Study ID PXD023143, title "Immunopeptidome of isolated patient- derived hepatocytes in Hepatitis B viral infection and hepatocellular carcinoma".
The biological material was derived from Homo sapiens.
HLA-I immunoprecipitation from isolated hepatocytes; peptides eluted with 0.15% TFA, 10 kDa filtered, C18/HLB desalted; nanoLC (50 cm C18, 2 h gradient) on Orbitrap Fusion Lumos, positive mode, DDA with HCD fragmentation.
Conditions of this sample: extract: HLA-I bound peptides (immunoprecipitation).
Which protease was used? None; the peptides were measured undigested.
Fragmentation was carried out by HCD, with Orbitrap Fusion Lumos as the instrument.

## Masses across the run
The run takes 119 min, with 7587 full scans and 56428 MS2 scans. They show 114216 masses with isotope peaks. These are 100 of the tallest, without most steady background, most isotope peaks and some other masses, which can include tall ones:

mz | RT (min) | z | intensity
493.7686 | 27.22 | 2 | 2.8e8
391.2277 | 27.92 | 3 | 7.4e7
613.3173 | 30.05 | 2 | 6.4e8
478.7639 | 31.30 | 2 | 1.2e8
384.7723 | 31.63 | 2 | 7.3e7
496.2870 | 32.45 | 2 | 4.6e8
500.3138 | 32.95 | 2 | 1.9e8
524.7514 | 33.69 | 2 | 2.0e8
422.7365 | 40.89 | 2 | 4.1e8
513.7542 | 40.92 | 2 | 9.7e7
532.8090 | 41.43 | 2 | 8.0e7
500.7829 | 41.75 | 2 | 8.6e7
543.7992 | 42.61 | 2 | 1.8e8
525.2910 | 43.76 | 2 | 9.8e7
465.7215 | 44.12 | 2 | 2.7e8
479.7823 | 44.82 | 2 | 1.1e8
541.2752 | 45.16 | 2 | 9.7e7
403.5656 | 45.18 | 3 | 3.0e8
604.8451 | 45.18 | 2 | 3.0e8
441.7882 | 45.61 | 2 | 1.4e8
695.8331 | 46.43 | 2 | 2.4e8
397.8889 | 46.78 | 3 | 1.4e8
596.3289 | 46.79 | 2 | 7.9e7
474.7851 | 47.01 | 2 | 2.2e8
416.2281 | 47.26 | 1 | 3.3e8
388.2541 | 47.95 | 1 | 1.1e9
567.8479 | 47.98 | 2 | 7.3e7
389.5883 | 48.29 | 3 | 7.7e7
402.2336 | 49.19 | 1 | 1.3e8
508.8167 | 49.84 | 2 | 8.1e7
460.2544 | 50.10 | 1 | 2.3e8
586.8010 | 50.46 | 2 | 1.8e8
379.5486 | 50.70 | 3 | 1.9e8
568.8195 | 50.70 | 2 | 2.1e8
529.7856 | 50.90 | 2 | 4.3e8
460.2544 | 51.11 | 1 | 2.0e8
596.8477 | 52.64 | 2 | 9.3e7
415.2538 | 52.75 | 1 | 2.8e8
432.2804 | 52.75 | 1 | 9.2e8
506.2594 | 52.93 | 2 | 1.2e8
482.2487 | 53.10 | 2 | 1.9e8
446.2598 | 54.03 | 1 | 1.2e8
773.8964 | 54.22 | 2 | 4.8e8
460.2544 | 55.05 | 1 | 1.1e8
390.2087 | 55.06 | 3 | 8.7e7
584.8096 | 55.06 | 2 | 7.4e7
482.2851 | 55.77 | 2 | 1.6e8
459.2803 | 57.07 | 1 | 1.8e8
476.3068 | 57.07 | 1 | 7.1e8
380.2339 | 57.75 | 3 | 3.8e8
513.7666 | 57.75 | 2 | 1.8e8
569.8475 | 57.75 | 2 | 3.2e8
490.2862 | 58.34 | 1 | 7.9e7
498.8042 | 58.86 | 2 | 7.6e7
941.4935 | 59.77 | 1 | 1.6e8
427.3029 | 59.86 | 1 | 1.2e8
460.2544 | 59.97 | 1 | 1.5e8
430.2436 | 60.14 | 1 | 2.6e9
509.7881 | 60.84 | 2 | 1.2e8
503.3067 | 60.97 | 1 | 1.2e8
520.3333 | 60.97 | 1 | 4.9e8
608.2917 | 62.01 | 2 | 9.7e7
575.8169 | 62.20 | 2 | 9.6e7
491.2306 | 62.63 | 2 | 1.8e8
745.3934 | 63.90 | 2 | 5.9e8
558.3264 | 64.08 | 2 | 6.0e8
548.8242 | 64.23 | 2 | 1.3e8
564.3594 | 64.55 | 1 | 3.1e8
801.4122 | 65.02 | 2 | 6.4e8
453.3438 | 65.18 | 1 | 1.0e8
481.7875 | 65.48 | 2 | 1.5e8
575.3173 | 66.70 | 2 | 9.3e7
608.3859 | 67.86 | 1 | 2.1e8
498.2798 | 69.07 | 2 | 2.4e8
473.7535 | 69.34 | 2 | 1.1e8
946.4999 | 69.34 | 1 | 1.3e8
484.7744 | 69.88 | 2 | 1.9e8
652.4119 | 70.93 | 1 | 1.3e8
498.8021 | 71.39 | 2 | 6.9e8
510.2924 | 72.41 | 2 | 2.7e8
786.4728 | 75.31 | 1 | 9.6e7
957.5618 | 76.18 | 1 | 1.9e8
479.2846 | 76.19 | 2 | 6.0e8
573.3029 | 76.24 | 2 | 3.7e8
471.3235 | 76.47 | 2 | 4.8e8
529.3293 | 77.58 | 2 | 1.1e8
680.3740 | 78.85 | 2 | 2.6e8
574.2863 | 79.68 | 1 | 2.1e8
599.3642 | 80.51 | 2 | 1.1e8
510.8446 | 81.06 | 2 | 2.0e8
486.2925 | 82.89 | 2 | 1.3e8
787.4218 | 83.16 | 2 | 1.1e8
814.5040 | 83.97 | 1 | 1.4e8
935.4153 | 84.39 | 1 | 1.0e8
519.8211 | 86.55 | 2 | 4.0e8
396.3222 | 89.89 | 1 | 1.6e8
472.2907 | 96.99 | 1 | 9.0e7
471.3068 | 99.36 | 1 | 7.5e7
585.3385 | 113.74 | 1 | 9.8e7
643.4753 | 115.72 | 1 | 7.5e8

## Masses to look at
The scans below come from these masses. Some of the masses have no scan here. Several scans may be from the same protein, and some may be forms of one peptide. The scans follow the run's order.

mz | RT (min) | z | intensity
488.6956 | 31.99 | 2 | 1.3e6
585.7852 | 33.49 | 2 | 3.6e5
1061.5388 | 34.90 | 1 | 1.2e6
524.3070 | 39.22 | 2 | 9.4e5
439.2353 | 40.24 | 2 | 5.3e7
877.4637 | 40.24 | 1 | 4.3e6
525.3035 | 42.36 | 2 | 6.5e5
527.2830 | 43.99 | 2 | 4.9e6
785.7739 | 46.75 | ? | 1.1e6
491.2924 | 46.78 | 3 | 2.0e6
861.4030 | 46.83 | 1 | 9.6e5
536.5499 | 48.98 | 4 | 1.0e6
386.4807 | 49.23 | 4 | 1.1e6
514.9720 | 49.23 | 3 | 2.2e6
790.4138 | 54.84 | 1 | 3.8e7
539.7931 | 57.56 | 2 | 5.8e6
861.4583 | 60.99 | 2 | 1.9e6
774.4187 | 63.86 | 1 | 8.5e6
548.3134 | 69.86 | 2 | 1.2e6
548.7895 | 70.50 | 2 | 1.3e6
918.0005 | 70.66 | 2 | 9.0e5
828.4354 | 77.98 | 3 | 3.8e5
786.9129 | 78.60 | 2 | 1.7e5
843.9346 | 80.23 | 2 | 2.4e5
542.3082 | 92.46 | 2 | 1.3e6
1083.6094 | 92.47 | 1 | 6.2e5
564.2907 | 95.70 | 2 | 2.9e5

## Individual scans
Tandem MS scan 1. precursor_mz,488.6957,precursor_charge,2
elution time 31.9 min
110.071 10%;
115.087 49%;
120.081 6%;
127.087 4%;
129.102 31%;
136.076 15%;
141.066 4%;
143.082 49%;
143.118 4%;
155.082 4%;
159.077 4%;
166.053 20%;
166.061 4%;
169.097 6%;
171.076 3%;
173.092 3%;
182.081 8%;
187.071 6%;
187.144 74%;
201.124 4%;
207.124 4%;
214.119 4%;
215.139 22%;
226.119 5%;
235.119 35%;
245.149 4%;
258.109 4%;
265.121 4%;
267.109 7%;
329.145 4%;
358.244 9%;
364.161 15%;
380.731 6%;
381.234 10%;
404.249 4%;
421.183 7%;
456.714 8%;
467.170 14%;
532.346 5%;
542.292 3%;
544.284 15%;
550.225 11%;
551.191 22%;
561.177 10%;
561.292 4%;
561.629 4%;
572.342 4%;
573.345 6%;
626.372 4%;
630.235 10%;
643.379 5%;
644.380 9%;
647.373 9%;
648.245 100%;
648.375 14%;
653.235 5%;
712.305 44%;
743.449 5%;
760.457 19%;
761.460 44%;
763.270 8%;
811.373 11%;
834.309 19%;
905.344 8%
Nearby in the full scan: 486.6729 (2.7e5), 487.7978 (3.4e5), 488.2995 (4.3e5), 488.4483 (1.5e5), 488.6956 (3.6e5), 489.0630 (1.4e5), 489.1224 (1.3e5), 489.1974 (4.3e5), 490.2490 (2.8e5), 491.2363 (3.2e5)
Ions assigned: y1+ +Y at 182.081; y4+ +HEC at 551.191; y5+ +P at 648.245; y6+ +D at 763.270; y7+ +A at 834.309; y8+ +A at 905.344; b2+ +AA at 143.082; b3+ +A at 214.119; b4+ +D at 329.145; y5-H2O+ at 630.235; a2+ at 115.087; AAD internal at 258.109; PHE internal at 364.161; ADPH internal at 421.183; PHEC internal at 467.170; imm(H) at 110.071; imm(Y) at 136.076
Match: AAADPHECY - very high, 99%
From: Albumin (ALB, P02768)
Likely also present: TIIDKSKAV [z=2] - b2+ at 215.139; y4+ at 404.249; y5+ at 532.346; y6+ at 647.373; y7+ at 760.457

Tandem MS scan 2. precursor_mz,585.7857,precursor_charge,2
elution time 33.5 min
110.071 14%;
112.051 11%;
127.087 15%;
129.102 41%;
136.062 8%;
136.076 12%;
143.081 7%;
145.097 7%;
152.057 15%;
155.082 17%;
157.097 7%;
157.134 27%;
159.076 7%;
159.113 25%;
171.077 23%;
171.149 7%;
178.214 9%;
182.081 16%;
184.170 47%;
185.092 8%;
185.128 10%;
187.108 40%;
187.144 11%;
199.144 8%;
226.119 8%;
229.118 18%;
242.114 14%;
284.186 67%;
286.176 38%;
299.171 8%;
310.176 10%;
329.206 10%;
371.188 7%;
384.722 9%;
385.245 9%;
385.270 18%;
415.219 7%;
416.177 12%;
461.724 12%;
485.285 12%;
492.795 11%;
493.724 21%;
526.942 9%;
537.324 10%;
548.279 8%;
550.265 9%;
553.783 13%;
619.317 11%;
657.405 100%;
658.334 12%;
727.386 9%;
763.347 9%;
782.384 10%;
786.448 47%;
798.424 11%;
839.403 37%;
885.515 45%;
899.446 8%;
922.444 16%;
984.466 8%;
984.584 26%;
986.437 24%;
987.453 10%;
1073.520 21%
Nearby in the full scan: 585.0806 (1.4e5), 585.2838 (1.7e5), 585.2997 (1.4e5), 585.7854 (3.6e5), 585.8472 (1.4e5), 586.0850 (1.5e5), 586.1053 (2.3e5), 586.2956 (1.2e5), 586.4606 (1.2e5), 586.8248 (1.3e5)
Ions assigned: y1+ +Y at 182.081; y2+ +K at 310.176; y4+ +TH at 548.279; y5+ +A at 619.317; y6+ +Y at 782.384; y7+ +G at 839.403; y8+ +M[+15.9949] at 986.437; y8++ at 493.724; y9++ +L at 550.265; b2+ +AL at 185.128; y8-CH4SO+ at 922.444; y8-CH4SO++ at 461.724; a2+ at 157.134; precursor-CH4SO++ at 553.783; imm(H) at 110.071; imm(Y) at 136.076
Match: ALM[+15.9949]GYATHKY - very high, 99%
From: Interferon alpha-inducible protein 6 (IFI6, P09912)

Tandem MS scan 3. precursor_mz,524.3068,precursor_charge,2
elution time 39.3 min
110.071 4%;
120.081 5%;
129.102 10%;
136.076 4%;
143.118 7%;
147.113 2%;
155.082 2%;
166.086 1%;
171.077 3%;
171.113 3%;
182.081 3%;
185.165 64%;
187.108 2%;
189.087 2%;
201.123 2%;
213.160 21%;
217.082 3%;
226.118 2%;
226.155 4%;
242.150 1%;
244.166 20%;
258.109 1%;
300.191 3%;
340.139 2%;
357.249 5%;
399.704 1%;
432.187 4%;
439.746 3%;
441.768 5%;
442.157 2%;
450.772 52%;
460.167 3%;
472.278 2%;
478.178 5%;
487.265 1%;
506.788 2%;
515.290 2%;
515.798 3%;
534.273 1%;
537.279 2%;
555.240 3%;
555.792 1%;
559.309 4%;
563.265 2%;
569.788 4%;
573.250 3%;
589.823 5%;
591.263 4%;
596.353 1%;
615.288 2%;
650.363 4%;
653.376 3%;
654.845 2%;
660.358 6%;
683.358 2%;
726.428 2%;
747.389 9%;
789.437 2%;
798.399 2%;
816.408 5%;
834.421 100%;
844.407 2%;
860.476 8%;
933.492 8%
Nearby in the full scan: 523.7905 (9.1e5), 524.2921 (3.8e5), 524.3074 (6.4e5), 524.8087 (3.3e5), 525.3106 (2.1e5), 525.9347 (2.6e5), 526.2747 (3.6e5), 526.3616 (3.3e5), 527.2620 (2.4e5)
Ions assigned: y1+ +F at 166.086; y4+ +SQR at 537.279; y5+ +L at 650.363; b2+ +AV at 171.113; b3+ +A at 242.150; b7+ at 726.428; b8++ +R at 441.768; y6-NH3+ at 789.437; y7-NH3+ at 860.476; a2+ at 143.118; precursor-NH3++ at 515.798; imm(F) at 120.081
Match: AVARLSQRF - high, 90%
From: Albumin (ALB, P02768)
Likely also present: LVSSTSDLPK [z=2] - y1+ at 147.113; b2+ at 213.160; y2+ at 244.166; b3+ at 300.191; y3+ at 357.249; y4+ at 472.278; y5+ at 559.309; y6+ at 660.358; y7+ at 747.389; y8+ at 834.421; y9+ at 933.492

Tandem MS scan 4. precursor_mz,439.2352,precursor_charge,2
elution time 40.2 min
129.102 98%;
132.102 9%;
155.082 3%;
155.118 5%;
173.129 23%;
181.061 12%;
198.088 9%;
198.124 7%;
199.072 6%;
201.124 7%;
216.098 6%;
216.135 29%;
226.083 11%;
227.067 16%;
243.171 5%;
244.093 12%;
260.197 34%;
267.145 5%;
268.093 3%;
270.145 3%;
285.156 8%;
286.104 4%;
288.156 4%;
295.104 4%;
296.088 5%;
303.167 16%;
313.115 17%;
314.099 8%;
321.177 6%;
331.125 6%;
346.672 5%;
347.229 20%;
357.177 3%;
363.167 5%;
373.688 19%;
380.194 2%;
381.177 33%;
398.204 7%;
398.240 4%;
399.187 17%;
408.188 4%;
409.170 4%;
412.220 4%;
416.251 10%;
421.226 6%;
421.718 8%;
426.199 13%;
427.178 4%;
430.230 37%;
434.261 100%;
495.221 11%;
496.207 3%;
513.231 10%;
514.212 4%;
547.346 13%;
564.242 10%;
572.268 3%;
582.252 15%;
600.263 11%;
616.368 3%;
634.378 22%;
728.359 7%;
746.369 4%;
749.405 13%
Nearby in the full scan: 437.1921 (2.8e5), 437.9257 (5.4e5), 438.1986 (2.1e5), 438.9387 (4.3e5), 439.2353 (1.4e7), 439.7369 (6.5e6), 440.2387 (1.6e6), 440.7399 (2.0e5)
Ions assigned: y1+ +L at 132.102; y2+ +K at 260.197; y3+ +S at 347.229; y4+ +S at 434.261; y5+ +I at 547.346; y6+ +S at 634.378; y7+ +D at 749.405; b2+ +QD at 244.093; b3+ +S at 331.125; b7+ at 746.369; b7++ at 373.688; y2-NH3+ at 243.171; y4-H2O+ at 416.251; y6-H2O+ at 616.368; b2-H2O+ at 226.083; b2-NH3+ at 227.067; b3-H2O+ at 313.115; b3-NH3+ at 314.099; b4-H2O+ at 426.199; b4-NH3+ at 427.178; b5-H2O+ at 513.231; b5-NH3+ at 514.212; b6-H2O+ at 600.263; b7-H2O+ at 728.359; a2+ at 216.098; precursor-H2O++ at 430.230; SI-CO internal at 173.129; SK-H2O internal at 198.124; SI internal at 201.124; SK internal at 216.135; SIS-H2O internal at 270.145; SSK-H2O internal at 285.156; SIS internal at 288.156; SSK internal at 303.167
Match: QDSISSKL - high, 85%; or QDSISSKI - very low, 15%
From: Albumin (ALB, P02768) (or a close relative)

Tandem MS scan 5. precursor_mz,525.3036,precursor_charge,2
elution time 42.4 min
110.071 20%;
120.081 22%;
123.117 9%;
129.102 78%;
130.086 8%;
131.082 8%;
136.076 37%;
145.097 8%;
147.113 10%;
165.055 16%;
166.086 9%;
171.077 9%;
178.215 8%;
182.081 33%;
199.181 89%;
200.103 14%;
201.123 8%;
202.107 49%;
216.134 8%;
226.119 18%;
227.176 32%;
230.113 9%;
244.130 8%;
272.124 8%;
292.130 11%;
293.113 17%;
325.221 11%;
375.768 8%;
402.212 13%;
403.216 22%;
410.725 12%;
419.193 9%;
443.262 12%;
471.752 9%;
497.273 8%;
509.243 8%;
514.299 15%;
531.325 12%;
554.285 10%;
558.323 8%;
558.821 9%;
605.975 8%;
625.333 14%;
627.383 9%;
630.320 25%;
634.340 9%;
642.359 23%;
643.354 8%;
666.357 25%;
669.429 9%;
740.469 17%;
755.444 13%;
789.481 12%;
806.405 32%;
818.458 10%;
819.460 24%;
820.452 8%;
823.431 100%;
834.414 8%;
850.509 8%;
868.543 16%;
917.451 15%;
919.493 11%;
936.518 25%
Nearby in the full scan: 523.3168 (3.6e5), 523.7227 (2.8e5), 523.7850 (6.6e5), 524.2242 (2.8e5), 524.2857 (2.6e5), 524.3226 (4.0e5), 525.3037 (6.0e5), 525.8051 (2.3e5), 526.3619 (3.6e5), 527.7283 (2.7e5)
Ions assigned: y1+ +Y at 182.081; y7+ at 823.431; y8+ +L at 936.518; b2+ +IL at 227.176; b6+ at 669.429; b7+ +A at 740.469; y2-H2O+ at 292.130; y2-NH3+ at 293.113; y7-NH3+ at 806.405; y7-H2O++ at 403.216; y8-NH3+ at 919.493; b8-H2O+ at 850.509; a2+ at 199.181; SKVQ internal at 443.262; imm(Y) at 136.076
Match: ILSKVQAQY - very high, 99%
From: Histamine N-methyltransferase (HNMT, P50135)

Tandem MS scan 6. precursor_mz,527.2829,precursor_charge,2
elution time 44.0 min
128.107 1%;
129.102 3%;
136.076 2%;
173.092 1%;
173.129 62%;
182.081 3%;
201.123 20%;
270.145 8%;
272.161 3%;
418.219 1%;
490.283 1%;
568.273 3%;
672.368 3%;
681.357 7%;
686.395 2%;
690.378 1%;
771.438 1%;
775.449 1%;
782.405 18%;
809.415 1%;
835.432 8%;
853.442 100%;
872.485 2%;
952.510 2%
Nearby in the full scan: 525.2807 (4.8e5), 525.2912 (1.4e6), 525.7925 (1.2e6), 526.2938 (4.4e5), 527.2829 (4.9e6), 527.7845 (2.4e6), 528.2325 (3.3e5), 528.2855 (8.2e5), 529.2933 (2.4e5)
Ions assigned: y1+ +Y at 182.081; y4+ +RET at 568.273; y5+ +L at 681.357; y6+ +T at 782.405; y7+ +A at 853.442; y8+ +V at 952.510; b2+ +TV at 201.123; b3+ +A at 272.161; b7+ at 771.438; b8+ +T at 872.485; y7-H2O+ at 835.432; y7-H2O++ at 418.219; a2+ at 173.129; AT internal at 173.092; imm(Y) at 136.076
Match: TVATLRETY - very high, 99%
From: Albumin (ALB, P02768)

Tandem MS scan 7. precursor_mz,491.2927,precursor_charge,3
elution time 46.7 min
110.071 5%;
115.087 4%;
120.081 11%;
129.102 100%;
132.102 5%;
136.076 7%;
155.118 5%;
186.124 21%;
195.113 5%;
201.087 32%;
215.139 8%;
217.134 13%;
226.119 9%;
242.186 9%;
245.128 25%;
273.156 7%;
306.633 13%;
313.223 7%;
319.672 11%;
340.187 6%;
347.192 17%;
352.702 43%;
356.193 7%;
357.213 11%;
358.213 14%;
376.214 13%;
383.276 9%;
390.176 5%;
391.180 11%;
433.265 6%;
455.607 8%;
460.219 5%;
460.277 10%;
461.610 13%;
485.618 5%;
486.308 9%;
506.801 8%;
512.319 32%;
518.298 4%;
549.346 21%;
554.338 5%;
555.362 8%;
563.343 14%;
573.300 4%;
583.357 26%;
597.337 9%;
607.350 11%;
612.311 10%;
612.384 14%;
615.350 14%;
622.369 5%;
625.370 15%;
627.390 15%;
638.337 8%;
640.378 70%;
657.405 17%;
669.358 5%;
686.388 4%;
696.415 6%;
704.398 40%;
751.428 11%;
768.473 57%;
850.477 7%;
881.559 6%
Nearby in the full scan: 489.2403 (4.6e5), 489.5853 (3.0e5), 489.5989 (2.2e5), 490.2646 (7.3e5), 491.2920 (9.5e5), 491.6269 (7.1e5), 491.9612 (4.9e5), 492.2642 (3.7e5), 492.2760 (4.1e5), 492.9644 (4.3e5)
Ions assigned: y3+ +KEA at 347.192; y4+ +I at 460.277; y5+ +F at 607.350; y6+ +P at 704.398; y6++ at 352.702; b3+ +RLL at 383.276; b4+ +E at 512.319; b5+ +A at 583.357; b6+ +G at 640.378; b7+ +K at 768.473; b8++ +P at 433.265; b9++ +F at 506.801; b10++ +I at 563.343; b11++ +K at 627.390; y2-H2O+ at 201.087; y6-H2O+ at 686.388; b6-H2O+ at 622.369; b10-H2O++ at 554.338; a5+ at 555.362; a6+ at 612.384; precursor-NH3+++ at 485.618; GK internal at 186.124; PF-CO internal at 217.134; IK internal at 242.186; PF internal at 245.128; PFI internal at 358.213; KPFI internal at 486.308; FIKE internal at 518.298; PFIKE internal at 615.350; imm(F) at 120.081
Match: RLLEAGKPFIKEA - very high, 99%
From: Short/branched chain specific acyl-CoA dehydrogenase, mitochondrial (ACADSB, P45954)

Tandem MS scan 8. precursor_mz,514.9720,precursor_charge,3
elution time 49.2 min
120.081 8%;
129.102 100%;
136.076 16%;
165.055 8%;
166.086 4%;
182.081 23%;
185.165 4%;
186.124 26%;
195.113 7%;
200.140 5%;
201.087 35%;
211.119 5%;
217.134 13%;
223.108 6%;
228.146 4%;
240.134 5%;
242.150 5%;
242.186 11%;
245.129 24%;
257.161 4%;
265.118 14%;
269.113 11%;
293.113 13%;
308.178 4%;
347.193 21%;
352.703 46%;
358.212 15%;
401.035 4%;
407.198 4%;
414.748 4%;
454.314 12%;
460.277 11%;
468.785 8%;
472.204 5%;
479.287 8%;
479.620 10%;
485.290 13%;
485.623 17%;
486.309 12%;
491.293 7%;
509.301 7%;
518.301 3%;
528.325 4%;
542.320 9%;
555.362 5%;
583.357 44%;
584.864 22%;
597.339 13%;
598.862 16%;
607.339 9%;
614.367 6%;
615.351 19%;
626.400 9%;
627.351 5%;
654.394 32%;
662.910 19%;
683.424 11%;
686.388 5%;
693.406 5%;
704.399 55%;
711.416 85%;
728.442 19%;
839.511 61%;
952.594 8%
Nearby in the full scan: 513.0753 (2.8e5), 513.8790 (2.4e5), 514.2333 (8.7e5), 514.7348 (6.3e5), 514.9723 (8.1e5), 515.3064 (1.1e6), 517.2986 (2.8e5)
Against scan 7, the neutral mass is about 71.04 Da heavier. Recurring here: that scan's y3+, y4+, y6+ and y6++. Moved by the same mass: that scan's b3+ to 454.314 (b4+ here), b4+ to 583.357 (b5+ here), b5+ to 654.394 (b6+ here), b6+ to 711.416 (b7+ here), b7+ to 839.511 (b8+ here).
Ions assigned: y3+ +KEA at 347.193; y4+ +I at 460.277; y6+ +PF at 704.399; y6++ at 352.703; y13+++ at 491.293; b2+ +AR at 228.146; b4+ +LL at 454.314; b5+ +E at 583.357; b6+ +A at 654.394; b7+ +G at 711.416; b8+ +K at 839.511; b9++ +P at 468.785; b10++ +F at 542.320; b11++ +I at 598.862; b12++ +K at 662.910; y2-H2O+ at 201.087; y6-H2O+ at 686.388; b2-NH3+ at 211.119; b7-H2O+ at 693.406; a5+ at 555.362; a6+ at 626.400; a7+ at 683.424; precursor-NH3+++ at 509.301; GK internal at 186.124; PF-CO internal at 217.134; IK internal at 242.186; PF internal at 245.129; AGK internal at 257.161; PFI internal at 358.212; KPFI internal at 486.309; FIKE internal at 518.301; PFIKE internal at 615.351; imm(F) at 120.081
Match: ARLLEAGKPFIKEA - very high, 99%
From: Short/branched chain specific acyl-CoA dehydrogenase, mitochondrial (ACADSB, P45954)

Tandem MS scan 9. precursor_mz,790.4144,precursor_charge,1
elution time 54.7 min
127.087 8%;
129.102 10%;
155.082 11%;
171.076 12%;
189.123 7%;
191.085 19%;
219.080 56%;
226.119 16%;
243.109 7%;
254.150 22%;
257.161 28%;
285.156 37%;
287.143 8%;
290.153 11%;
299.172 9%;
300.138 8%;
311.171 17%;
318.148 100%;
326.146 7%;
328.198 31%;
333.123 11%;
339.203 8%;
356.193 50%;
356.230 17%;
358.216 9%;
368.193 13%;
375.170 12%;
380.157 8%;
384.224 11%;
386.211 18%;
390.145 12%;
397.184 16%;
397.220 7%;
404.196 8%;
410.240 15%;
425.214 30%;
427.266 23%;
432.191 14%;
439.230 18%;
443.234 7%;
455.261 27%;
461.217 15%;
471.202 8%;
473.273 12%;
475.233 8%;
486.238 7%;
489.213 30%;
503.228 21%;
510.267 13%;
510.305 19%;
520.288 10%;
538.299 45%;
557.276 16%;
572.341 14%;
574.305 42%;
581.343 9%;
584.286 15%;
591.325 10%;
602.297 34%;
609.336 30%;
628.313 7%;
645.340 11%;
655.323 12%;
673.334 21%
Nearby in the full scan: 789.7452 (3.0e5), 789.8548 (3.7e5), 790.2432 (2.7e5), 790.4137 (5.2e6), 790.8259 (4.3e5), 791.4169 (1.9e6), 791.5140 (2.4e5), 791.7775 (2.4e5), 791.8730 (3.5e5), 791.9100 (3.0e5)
Ions assigned: y2+ +AV at 189.123; y6+ at 473.273; y7+ +V at 572.341; b2+ +M[+15.9949]A at 219.080; b3+ +V at 318.148; b4+ +G at 375.170; b5+ +G at 432.191; b6+ +G at 489.213; b7+ +L at 602.297; b8+ +A at 673.334; b2-CH4SO+ at 155.082; b3-CH4SO+ at 254.150; b4-CH4SO+ at 311.171; b5-CH4SO+ at 368.193; b6-CH4SO+ at 425.214; b6-H2O+ at 471.202; b7-CH4SO+ at 538.299; b7-H2O+ at 584.286; b8-CH4SO+ at 609.336; b8-H2O+ at 655.323; a2+ at 191.085; a3+ at 290.153; a5+ at 404.196; a6+ at 461.217; a7+ at 574.305; a8+ at 645.340; AVGG internal at 285.156; GGLA internal at 299.172
Match: M[+15.9949]AVGGGLAV - very high, 99%
From: Interferon alpha-inducible protein 6 (IFI6, P09912)

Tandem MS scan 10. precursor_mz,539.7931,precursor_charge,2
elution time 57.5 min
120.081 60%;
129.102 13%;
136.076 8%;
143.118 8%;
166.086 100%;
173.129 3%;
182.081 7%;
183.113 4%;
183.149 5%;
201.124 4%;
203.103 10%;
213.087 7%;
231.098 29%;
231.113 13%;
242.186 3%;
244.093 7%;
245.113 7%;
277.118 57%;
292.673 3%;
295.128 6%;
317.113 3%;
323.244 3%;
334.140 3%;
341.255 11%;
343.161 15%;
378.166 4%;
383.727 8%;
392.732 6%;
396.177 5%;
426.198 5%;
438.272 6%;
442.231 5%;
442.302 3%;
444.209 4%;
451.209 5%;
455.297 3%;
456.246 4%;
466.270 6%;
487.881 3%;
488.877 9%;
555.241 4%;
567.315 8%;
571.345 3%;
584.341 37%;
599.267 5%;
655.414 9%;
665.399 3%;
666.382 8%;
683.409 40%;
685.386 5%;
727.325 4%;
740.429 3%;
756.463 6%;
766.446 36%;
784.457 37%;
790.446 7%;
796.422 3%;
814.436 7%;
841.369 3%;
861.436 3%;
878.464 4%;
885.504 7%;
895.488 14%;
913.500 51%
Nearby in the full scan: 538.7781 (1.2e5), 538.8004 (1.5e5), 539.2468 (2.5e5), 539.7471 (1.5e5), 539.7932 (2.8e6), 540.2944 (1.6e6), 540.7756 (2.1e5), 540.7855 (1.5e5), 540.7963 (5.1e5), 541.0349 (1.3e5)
Ions assigned: y1+ +F at 166.086; y2+ +E at 295.128; y3+ +T at 396.177; b2+ +KL at 242.186; b3+ +V at 341.255; b4+ +N at 455.297; b5+ +E at 584.341; b5++ at 292.673; b6+ +V at 683.409; b7+ +T at 784.457; b7++ at 392.732; b8+ +E at 913.500; y2-H2O+ at 277.118; y3-H2O+ at 378.166; b3-H2O+ at 323.244; b4-NH3+ at 438.272; b5-NH3+ at 567.315; b6-H2O+ at 665.399; b6-NH3+ at 666.382; b7-H2O+ at 766.446; b7-H2O++ at 383.727; b8-H2O+ at 895.488; a6+ at 655.414; a7+ at 756.463; a8+ at 885.504; VT-CO internal at 173.129; VT-H2O internal at 183.113; VT internal at 201.124; TE-CO internal at 203.103; TE-H2O internal at 213.087; TE internal at 231.098; NE internal at 244.093; VNE internal at 343.161; VNEV internal at 442.231; NEVT internal at 444.209; LVNE internal at 456.246; imm(F) at 120.081
Match: KLVNEVTEF - very high, 99%
From: Albumin (ALB, P02768)

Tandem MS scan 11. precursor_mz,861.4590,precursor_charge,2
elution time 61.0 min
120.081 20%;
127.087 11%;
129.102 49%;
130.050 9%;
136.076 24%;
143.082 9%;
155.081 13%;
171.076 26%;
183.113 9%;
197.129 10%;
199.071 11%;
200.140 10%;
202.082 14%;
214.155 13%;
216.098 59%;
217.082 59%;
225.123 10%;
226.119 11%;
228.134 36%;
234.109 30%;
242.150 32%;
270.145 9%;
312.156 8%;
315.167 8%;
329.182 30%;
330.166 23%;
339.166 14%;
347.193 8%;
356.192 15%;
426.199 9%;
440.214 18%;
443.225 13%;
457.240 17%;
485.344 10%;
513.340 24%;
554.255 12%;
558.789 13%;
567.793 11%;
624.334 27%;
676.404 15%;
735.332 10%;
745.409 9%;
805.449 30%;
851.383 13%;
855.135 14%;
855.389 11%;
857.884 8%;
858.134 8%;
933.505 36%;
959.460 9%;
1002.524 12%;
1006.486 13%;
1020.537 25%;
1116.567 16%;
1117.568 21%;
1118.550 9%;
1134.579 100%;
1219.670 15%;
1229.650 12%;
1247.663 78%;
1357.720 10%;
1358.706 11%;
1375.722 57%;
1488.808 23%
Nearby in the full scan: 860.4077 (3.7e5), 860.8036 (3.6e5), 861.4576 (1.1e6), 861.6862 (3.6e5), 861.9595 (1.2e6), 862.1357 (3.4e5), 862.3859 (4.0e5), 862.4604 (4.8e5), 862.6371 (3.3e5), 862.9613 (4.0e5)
Ions assigned: y2+ +NT at 234.109; y3+ +L at 347.193; b5+ at 513.340; b6+ +Y at 676.404; b7+ +E at 805.449; b9+ +GA at 933.505; b10+ +S at 1020.537; b11+ +N at 1134.579; b11++ at 567.793; b12+ +I at 1247.663; b12++ at 624.334; b13+ +Q at 1375.722; b14+ +L at 1488.808; y2-H2O+ at 216.098; y2-NH3+ at 217.082; y3-H2O+ at 329.182; y3-NH3+ at 330.166; y4-H2O+ at 457.240; b10-H2O+ at 1002.524; b11-H2O+ at 1116.567; b11-H2O++ at 558.789; b12-H2O+ at 1229.650; b13-H2O+ at 1357.720; b13-NH3+ at 1358.706; a5+ at 485.344; a12+ at 1219.670; NI-CO internal at 200.140; SN internal at 202.082; IQ-CO internal at 214.155; NI internal at 228.134; IQ internal at 242.150; SNI internal at 315.167; NIQ internal at 356.192; SNIQ internal at 443.225; imm(Y) at 136.076; b11-H2O+ isotope at 1117.568
Match: KIGTIYEGASNIQLNT - very high, 99%
From: Short/branched chain specific acyl-CoA dehydrogenase, mitochondrial (ACADSB, P45954)

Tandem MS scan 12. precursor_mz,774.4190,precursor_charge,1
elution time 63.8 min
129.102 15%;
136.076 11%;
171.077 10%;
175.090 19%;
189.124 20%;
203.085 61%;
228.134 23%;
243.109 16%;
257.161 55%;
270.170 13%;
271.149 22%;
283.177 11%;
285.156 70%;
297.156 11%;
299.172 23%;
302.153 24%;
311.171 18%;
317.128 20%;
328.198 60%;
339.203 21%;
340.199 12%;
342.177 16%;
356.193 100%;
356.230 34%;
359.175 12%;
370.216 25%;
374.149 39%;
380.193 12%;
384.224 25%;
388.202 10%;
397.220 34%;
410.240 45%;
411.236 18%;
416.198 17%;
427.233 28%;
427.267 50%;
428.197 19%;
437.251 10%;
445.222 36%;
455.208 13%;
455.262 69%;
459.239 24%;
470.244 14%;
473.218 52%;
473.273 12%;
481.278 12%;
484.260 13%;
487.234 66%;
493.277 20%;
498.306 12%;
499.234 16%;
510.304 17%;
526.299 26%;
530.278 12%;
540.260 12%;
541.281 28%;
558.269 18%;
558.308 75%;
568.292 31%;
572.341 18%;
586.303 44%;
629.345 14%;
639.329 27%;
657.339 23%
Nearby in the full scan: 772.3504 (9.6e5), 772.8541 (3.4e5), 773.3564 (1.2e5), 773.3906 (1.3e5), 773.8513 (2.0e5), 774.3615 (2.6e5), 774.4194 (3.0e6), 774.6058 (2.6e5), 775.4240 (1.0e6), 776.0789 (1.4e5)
Against scan 9, the neutral mass is about 16.00 Da lighter. Recurring here: scan 9's y2+, y6+ and y7+. Shifted by that mass: that scan's b2+ to 203.085, b3+ to 302.153, b4+ to 359.175, b5+ to 416.198, b6+ to 473.218.
Ions assigned: y2+ +AV at 189.124; y6+ at 473.273; y7+ +V at 572.341; b2+ +MA at 203.085; b3+ +V at 302.153; b4+ +G at 359.175; b5+ +G at 416.198; b6+ +G at 473.218; b7+ +L at 586.303; b8+ +A at 657.339; b6-H2O+ at 455.208; b7-H2O+ at 568.292; b8-H2O+ at 639.329; a2+ at 175.090; a5+ at 388.202; a6+ at 445.222; a7+ at 558.308; a8+ at 629.345; AVG internal at 228.134; AVGG internal at 285.156; GGLA internal at 299.172
Match: MAVGGGLAV - very high, 99%
From: Interferon alpha-inducible protein 6 (IFI6, P09912)

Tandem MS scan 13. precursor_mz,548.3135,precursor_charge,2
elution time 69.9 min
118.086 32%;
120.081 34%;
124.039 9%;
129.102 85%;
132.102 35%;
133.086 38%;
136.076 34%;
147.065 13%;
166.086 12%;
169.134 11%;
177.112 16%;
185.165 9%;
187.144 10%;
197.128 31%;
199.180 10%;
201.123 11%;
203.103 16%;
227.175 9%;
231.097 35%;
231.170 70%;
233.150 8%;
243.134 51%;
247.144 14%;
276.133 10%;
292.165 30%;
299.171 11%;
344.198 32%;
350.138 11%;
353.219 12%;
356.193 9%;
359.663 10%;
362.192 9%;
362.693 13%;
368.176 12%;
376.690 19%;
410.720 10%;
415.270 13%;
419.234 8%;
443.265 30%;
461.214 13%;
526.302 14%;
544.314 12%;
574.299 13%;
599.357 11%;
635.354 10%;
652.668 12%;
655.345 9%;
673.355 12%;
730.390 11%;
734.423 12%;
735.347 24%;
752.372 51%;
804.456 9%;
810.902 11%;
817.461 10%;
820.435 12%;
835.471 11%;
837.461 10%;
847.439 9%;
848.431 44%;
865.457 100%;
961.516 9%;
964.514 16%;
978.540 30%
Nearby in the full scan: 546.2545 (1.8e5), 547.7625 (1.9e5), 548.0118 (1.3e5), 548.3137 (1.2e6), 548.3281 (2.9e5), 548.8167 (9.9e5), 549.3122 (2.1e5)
Ions assigned: y1+ +V at 118.086; y2+ +L at 231.170; y7+ at 804.456; b2+ +YK at 292.165; b6+ at 752.372; b6++ at 376.690; b7+ +L at 865.457; b8+ +L at 978.540; b6-NH3+ at 735.347; b6-NH3++ at 368.176; b7-H2O+ at 847.439; b7-NH3+ at 848.431; b8-NH3+ at 961.516; a7+ at 837.461; NAL internal at 299.171; FQNA internal at 461.214; imm(F) at 120.081; imm(Y) at 136.076
Match: YKFQNALLV - very high, 98%
From: Albumin (ALB, P02768)

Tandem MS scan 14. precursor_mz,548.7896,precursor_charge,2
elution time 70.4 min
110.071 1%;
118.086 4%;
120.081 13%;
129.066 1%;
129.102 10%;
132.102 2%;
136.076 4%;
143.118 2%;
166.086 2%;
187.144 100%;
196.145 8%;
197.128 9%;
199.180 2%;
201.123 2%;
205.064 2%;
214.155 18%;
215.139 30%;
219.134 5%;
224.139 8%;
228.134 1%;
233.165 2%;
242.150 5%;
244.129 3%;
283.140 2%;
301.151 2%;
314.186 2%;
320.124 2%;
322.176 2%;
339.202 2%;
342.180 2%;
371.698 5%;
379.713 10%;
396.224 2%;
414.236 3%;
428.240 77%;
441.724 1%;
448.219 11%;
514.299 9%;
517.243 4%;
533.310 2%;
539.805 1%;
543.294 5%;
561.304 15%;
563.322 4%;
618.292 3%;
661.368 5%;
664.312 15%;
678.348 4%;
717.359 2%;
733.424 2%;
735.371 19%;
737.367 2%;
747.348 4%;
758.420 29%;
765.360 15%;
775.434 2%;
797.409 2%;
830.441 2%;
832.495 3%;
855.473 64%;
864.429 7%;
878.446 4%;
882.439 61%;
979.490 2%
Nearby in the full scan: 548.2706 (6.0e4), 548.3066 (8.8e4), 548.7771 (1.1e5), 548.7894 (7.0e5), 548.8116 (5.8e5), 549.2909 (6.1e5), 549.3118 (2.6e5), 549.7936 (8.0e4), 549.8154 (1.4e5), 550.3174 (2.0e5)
Ions assigned: y1+ +V at 118.086; y2+ +T at 219.134; y5+ +KLC at 563.322; y6+ +D at 678.348; y7+ +G at 735.371; y8+ +F at 882.439; y8++ at 441.724; b2+ +TL at 215.139; b7+ at 775.434; b8+ +C at 878.446; b9+ +T at 979.490; y2-H2O+ at 201.123; y7-H2O+ at 717.359; y8-H2O+ at 864.429; b2-H2O+ at 197.128; a2+ at 187.144; CT internal at 205.064; DK internal at 244.129; GDK internal at 301.151; FGD internal at 320.124; GDKL internal at 414.236; FGDK internal at 448.219; imm(F) at 120.081
Match: TLFGDKLCTV - very high, 99%
From: Albumin (ALB, P02768)

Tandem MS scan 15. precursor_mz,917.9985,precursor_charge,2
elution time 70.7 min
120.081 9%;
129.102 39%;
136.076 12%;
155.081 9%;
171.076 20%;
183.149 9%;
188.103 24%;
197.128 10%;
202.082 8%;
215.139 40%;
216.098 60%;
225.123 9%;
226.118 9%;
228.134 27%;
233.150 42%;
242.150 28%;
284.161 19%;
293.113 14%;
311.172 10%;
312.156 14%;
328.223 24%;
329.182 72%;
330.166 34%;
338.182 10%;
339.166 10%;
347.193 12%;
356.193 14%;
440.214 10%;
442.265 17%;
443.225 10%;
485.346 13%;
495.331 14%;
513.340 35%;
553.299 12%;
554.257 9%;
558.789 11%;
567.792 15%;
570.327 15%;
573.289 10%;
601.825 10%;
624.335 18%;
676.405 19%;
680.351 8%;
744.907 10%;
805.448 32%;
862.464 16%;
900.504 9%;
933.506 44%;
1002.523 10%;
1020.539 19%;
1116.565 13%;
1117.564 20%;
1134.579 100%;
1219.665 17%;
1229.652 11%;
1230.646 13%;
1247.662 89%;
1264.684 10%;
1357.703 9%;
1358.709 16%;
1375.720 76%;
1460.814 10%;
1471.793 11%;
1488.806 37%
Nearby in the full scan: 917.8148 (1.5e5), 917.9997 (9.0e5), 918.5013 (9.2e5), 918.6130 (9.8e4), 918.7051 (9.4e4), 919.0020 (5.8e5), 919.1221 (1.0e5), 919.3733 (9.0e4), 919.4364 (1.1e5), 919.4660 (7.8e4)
Against scan 11, this peptide measures about 113.08 Da heavier. Shared peaks include scan 11's b9+, b10+, b11+, b11++, b12+, b12++, b13+ and b14+. Shifted by that mass: that scan's y2+ to 347.193 (y3+ here).
Ions assigned: y2+ +TI at 233.150; y3+ +N at 347.193; b5+ at 513.340; b6+ +Y at 676.405; b7+ +E at 805.448; b8+ +G at 862.464; b9+ +A at 933.506; b10+ +S at 1020.539; b11+ +N at 1134.579; b11++ at 567.792; b12+ +I at 1247.662; b12++ at 624.335; b13+ +Q at 1375.720; b14+ +L at 1488.806; b14++ at 744.907; y2-H2O+ at 215.139; y3-H2O+ at 329.182; y3-NH3+ at 330.166; y4-H2O+ at 442.265; y5-H2O+ at 570.327; b5-H2O+ at 495.331; b10-H2O+ at 1002.523; b11-H2O+ at 1116.565; b11-H2O++ at 558.789; b12-H2O+ at 1229.652; b12-NH3+ at 1230.646; b13-H2O+ at 1357.703; b14-NH3+ at 1471.793; a5+ at 485.346; a12+ at 1219.665; a14+ at 1460.814; NT-CO internal at 188.103; SN internal at 202.082; NT internal at 216.098; NI internal at 228.134; IQ internal at 242.150; YE internal at 293.113; NIQ internal at 356.193; SNIQ internal at 443.225; imm(Y) at 136.076
Match: KIGTIYEGASNIQLNTI - very high, 99%
From: Short/branched chain specific acyl-CoA dehydrogenase, mitochondrial (ACADSB, P45954)

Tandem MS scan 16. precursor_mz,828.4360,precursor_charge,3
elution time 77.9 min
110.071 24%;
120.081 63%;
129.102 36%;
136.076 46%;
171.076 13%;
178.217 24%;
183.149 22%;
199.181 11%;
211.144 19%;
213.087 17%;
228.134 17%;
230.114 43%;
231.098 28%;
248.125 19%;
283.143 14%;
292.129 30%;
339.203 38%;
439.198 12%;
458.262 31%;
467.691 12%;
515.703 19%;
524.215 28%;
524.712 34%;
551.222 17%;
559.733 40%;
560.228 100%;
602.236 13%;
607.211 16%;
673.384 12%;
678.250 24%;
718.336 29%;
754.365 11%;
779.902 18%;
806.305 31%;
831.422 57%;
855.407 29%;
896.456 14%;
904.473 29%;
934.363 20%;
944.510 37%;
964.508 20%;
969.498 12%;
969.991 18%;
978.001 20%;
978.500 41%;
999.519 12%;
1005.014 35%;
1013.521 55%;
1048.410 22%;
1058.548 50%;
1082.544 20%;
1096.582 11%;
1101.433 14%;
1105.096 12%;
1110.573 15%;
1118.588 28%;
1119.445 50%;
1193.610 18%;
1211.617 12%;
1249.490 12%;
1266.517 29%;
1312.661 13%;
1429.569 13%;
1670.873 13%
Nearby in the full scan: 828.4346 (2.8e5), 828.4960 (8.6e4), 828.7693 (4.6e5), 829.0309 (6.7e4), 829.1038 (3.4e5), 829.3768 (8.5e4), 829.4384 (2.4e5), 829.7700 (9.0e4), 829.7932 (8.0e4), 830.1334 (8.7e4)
Ions assigned: y2+ +QT at 248.125; y4+ +PL at 458.262; y11+ at 1211.617; y12+ +T at 1312.661; b7+ at 718.336; b8+ +L at 831.422; b9+ +L at 944.510; b10+ +N at 1058.548; b16+ at 1670.873; b17++ +H at 904.473; b18++ +F at 978.001; b19++ +A at 1013.521; b21++ +PL at 1118.588; y2-H2O+ at 230.114; y2-NH3+ at 231.098; y11-H2O+ at 1193.610; y20-NH3++ at 1082.544; b18-NH3++ at 969.498; b19-NH3++ at 1005.014; PLQ internal at 339.203; imm(H) at 110.071; imm(F) at 120.081; b18-NH3++ isotope at 969.991; b18++ isotope at 978.500
Match: KSSQSEALLNITNNGIHFAPLQT - very high, 99%
From: Short/branched chain specific acyl-CoA dehydrogenase, mitochondrial (ACADSB, P45954)

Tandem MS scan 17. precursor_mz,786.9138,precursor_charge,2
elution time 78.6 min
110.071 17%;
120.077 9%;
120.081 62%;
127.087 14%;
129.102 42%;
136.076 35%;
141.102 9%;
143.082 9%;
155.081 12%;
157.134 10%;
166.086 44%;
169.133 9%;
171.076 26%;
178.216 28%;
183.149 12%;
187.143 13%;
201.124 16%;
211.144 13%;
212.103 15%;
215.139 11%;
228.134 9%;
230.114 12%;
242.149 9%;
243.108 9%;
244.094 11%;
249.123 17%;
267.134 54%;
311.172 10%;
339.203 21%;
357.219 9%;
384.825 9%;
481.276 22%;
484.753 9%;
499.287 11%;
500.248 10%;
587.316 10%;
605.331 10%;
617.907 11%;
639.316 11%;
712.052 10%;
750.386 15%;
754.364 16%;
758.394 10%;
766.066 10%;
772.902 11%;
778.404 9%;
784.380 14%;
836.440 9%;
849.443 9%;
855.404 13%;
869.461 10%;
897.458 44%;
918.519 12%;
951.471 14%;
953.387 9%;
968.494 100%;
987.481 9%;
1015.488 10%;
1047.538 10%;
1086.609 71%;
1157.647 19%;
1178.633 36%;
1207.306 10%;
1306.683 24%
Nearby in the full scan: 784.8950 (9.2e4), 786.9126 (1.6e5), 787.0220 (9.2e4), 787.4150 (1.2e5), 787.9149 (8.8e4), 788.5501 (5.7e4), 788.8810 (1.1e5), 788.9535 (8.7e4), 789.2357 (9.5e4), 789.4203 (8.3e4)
Ions assigned: y1+ +F at 166.086; y2+ +T at 267.134; y5+ +PLQ at 605.331; b2+ +IT at 215.139; b5+ +NNG at 500.248; b7+ +IH at 750.386; b8+ +F at 897.458; b9+ +A at 968.494; b9++ at 484.753; b11+ +PL at 1178.633; b12+ +Q at 1306.683; y2-H2O+ at 249.123; y5-H2O+ at 587.316; b3-H2O+ at 311.172; b9-NH3+ at 951.471; b10-H2O+ at 1047.538; a2+ at 187.143; a8+ at 869.461; precursor-NH3++ at 778.404; PL-CO internal at 183.149; PL internal at 211.144; QT-H2O internal at 212.103; QT internal at 230.114; LQ internal at 242.149; PLQ internal at 339.203; imm(H) at 110.071; imm(F) at 120.081
Match: ITNNGIHFAPLQTF - very high, 99%
From: Short/branched chain specific acyl-CoA dehydrogenase, mitochondrial (ACADSB, P45954)

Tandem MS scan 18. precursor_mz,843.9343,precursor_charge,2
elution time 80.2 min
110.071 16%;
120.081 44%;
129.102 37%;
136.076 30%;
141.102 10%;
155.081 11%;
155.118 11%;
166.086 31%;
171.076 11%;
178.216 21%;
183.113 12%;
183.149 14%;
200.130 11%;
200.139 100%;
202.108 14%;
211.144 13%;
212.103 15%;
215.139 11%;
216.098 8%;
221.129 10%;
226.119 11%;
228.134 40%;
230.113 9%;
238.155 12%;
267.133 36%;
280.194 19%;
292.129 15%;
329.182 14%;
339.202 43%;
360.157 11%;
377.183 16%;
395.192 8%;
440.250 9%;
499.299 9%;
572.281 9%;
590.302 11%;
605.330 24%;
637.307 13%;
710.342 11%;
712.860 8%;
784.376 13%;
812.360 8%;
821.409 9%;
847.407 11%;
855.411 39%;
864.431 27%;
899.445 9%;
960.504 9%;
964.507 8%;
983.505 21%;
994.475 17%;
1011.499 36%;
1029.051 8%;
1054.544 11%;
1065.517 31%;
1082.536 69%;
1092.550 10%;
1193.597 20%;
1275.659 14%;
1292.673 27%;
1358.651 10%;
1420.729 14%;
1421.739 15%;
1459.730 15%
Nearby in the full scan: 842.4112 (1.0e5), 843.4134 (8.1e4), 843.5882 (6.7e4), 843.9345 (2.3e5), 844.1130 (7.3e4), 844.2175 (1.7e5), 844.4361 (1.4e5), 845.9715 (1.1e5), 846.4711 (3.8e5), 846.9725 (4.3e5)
Compared with scan 17, the neutral mass is about 114.04 Da heavier. Shared peaks include scan 17's y1+, y2+ and y5+. Moved by the same mass: scan 17's b2+ to 329.182 (b3+ here), b7+ to 864.431 (b8+ here), b8+ to 1011.499 (b9+ here), b9+ to 1082.536 (b10+ here), b11+ to 1292.673 (b12+ here).
Ions assigned: y1+ +F at 166.086; y2+ +T at 267.133; y3+ +Q at 395.192; y5+ +PL at 605.330; y13+ at 1459.730; b2+ +NI at 228.134; b3+ +T at 329.182; b8+ at 864.431; b9+ +F at 1011.499; b10+ +A at 1082.536; b11++ +P at 590.302; b12+ +L at 1292.673; b13+ +Q at 1420.729; y3-H2O+ at 377.183; b7-NH3+ at 710.342; b8-NH3+ at 847.407; b9-NH3+ at 994.475; b10-NH3+ at 1065.517; a2+ at 200.139; a9+ at 983.505; a10+ at 1054.544; PL-CO internal at 183.149; PL internal at 211.144; QT-H2O internal at 212.103; IT internal at 215.139; TN internal at 216.098; QT internal at 230.113; PLQ internal at 339.202; PLQT internal at 440.250; imm(H) at 110.071; imm(F) at 120.081; b13+ isotope at 1421.739
Match: NITNNGIHFAPLQTF - very high, 99%
From: Short/branched chain specific acyl-CoA dehydrogenase, mitochondrial (ACADSB, P45954)

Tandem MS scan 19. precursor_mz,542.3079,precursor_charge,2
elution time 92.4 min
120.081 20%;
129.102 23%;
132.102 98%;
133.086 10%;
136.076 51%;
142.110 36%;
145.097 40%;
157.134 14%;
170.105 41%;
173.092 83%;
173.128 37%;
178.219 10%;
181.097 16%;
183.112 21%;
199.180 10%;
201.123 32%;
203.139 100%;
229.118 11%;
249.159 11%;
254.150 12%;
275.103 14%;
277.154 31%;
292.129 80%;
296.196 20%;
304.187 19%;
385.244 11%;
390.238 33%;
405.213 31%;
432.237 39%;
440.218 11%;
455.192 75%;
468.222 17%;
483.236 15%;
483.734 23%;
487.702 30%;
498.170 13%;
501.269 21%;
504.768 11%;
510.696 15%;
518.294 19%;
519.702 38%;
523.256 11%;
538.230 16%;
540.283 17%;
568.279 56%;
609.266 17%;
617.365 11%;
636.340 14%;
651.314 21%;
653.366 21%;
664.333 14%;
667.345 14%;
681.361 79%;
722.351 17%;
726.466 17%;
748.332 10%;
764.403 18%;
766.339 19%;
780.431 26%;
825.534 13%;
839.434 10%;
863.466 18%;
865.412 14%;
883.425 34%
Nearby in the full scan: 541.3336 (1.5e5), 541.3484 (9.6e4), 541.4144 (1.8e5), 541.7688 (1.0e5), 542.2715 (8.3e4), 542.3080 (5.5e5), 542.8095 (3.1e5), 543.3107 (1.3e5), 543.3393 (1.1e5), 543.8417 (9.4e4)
Ions assigned: y1+ +L at 132.102; y2+ +A at 203.139; y3+ +T at 304.187; b2+ +YQ at 292.129; b3+ +Y at 455.192; b4+ +L at 568.279; b5+ +L at 681.361; b6+ +V at 780.431; y4-H2O+ at 385.244; b2-NH3+ at 275.103; b5-NH3+ at 664.333; b7-H2O+ at 863.466; a4+ at 540.283; a5+ at 653.366; YLL internal at 390.238; QYL internal at 405.213; QYLL internal at 518.294; imm(Y) at 136.076
Match: YQYLLVTAL - very high, 99%
From: Serine palmitoyltransferase small subunit A (SPTSSA, Q969W0)

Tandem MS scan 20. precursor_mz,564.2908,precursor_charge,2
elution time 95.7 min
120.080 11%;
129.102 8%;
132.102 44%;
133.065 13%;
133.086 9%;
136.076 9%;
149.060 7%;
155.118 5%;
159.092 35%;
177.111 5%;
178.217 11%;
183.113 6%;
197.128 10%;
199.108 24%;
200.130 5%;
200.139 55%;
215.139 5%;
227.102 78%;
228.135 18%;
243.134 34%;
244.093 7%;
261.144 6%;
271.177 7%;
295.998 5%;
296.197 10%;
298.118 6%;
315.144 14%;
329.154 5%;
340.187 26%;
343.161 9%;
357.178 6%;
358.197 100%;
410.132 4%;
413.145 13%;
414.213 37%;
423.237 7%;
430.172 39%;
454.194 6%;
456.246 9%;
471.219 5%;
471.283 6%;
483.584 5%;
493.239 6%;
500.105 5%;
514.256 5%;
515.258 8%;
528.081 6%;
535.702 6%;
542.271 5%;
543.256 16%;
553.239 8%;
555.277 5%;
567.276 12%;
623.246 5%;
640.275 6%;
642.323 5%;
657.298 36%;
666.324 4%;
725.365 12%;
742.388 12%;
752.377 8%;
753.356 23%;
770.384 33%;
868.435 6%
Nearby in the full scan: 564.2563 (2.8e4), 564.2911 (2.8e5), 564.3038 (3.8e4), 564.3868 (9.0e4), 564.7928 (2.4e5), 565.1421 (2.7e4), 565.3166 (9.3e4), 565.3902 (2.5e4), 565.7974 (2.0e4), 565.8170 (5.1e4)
Ions assigned: y1+ +I at 132.102; y2+ +E at 261.144; y3+ +P at 358.197; y4+ +L at 471.283; b2+ +NL at 228.135; b3+ +W at 414.213; b4+ +Q at 542.271; b5+ +D at 657.298; b6+ +L at 770.384; y2-H2O+ at 243.134; y3-H2O+ at 340.187; b5-NH3+ at 640.275; b6-H2O+ at 752.377; b6-NH3+ at 753.356; a2+ at 200.139; a6+ at 742.388; PE-CO internal at 199.108; PE internal at 227.102; QD internal at 244.093; WQ internal at 315.144; QDL internal at 357.178; WQD internal at 430.172; LWQD internal at 543.256; imm(W) at 159.092
Match: NLWQDLPEI - very high, 99%
From: Ephexin-1 (NGEF, Q8N5V2)

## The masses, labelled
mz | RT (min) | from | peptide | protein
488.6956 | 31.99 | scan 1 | AAADPHECY | ALB
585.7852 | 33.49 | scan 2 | ALM[+15.9949]GYATHKY | IFI6
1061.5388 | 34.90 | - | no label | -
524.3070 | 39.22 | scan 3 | AVARLSQRF | ALB
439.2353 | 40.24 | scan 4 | QDSISSKL | ALB (or a close relative)
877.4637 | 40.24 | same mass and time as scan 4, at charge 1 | QDSISSKL | ALB (or a close relative)
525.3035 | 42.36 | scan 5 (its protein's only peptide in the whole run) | ILSKVQAQY | HNMT (rests on one peptide)
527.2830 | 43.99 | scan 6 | TVATLRETY | ALB
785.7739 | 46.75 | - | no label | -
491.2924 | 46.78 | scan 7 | RLLEAGKPFIKEA | ACADSB
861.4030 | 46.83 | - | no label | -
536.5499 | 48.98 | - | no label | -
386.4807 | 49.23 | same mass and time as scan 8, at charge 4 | ARLLEAGKPFIKEA | ACADSB
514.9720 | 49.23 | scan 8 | ARLLEAGKPFIKEA | ACADSB
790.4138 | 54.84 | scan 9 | M[+15.9949]AVGGGLAV | IFI6
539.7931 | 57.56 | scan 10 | KLVNEVTEF | ALB
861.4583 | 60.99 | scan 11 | KIGTIYEGASNIQLNT | ACADSB
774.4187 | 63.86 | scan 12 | MAVGGGLAV | IFI6
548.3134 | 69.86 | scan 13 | YKFQNALLV | ALB
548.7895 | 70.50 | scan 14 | TLFGDKLCTV | ALB
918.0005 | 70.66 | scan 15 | KIGTIYEGASNIQLNTI | ACADSB
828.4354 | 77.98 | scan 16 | KSSQSEALLNITNNGIHFAPLQT | ACADSB
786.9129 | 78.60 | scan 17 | ITNNGIHFAPLQTF | ACADSB
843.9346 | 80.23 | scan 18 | NITNNGIHFAPLQTF | ACADSB
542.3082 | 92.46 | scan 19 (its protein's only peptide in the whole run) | YQYLLVTAL | SPTSSA (rests on one peptide)
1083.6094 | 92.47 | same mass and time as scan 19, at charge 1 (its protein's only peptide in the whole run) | YQYLLVTAL | SPTSSA (rests on one peptide)
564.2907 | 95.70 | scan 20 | NLWQDLPEI | NGEF

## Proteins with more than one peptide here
- Scans 1, 3, 4, 6, 10, 13 and 14: 7 peptides of Albumin (ALB, P02768). These scans cover residues 65-73, 92-108, 239-247, 292-299, 386-394 and 425-433 of its 609 residues. 1 of the peptides could also come from a close relative.
- Scans 2, 9 and 12: 2 peptides of Interferon alpha-inducible protein 6 (IFI6, P09912). These scans cover residues 45-53 and 113-122 of its 130 residues.
- Scans 7, 8, 11, 15, 16, 17 and 18: 7 peptides of Short/branched chain specific acyl-CoA dehydrogenase, mitochondrial (ACADSB, P45954). These scans cover residues 34-57, 354-367 and 408-424 of its 432 residues.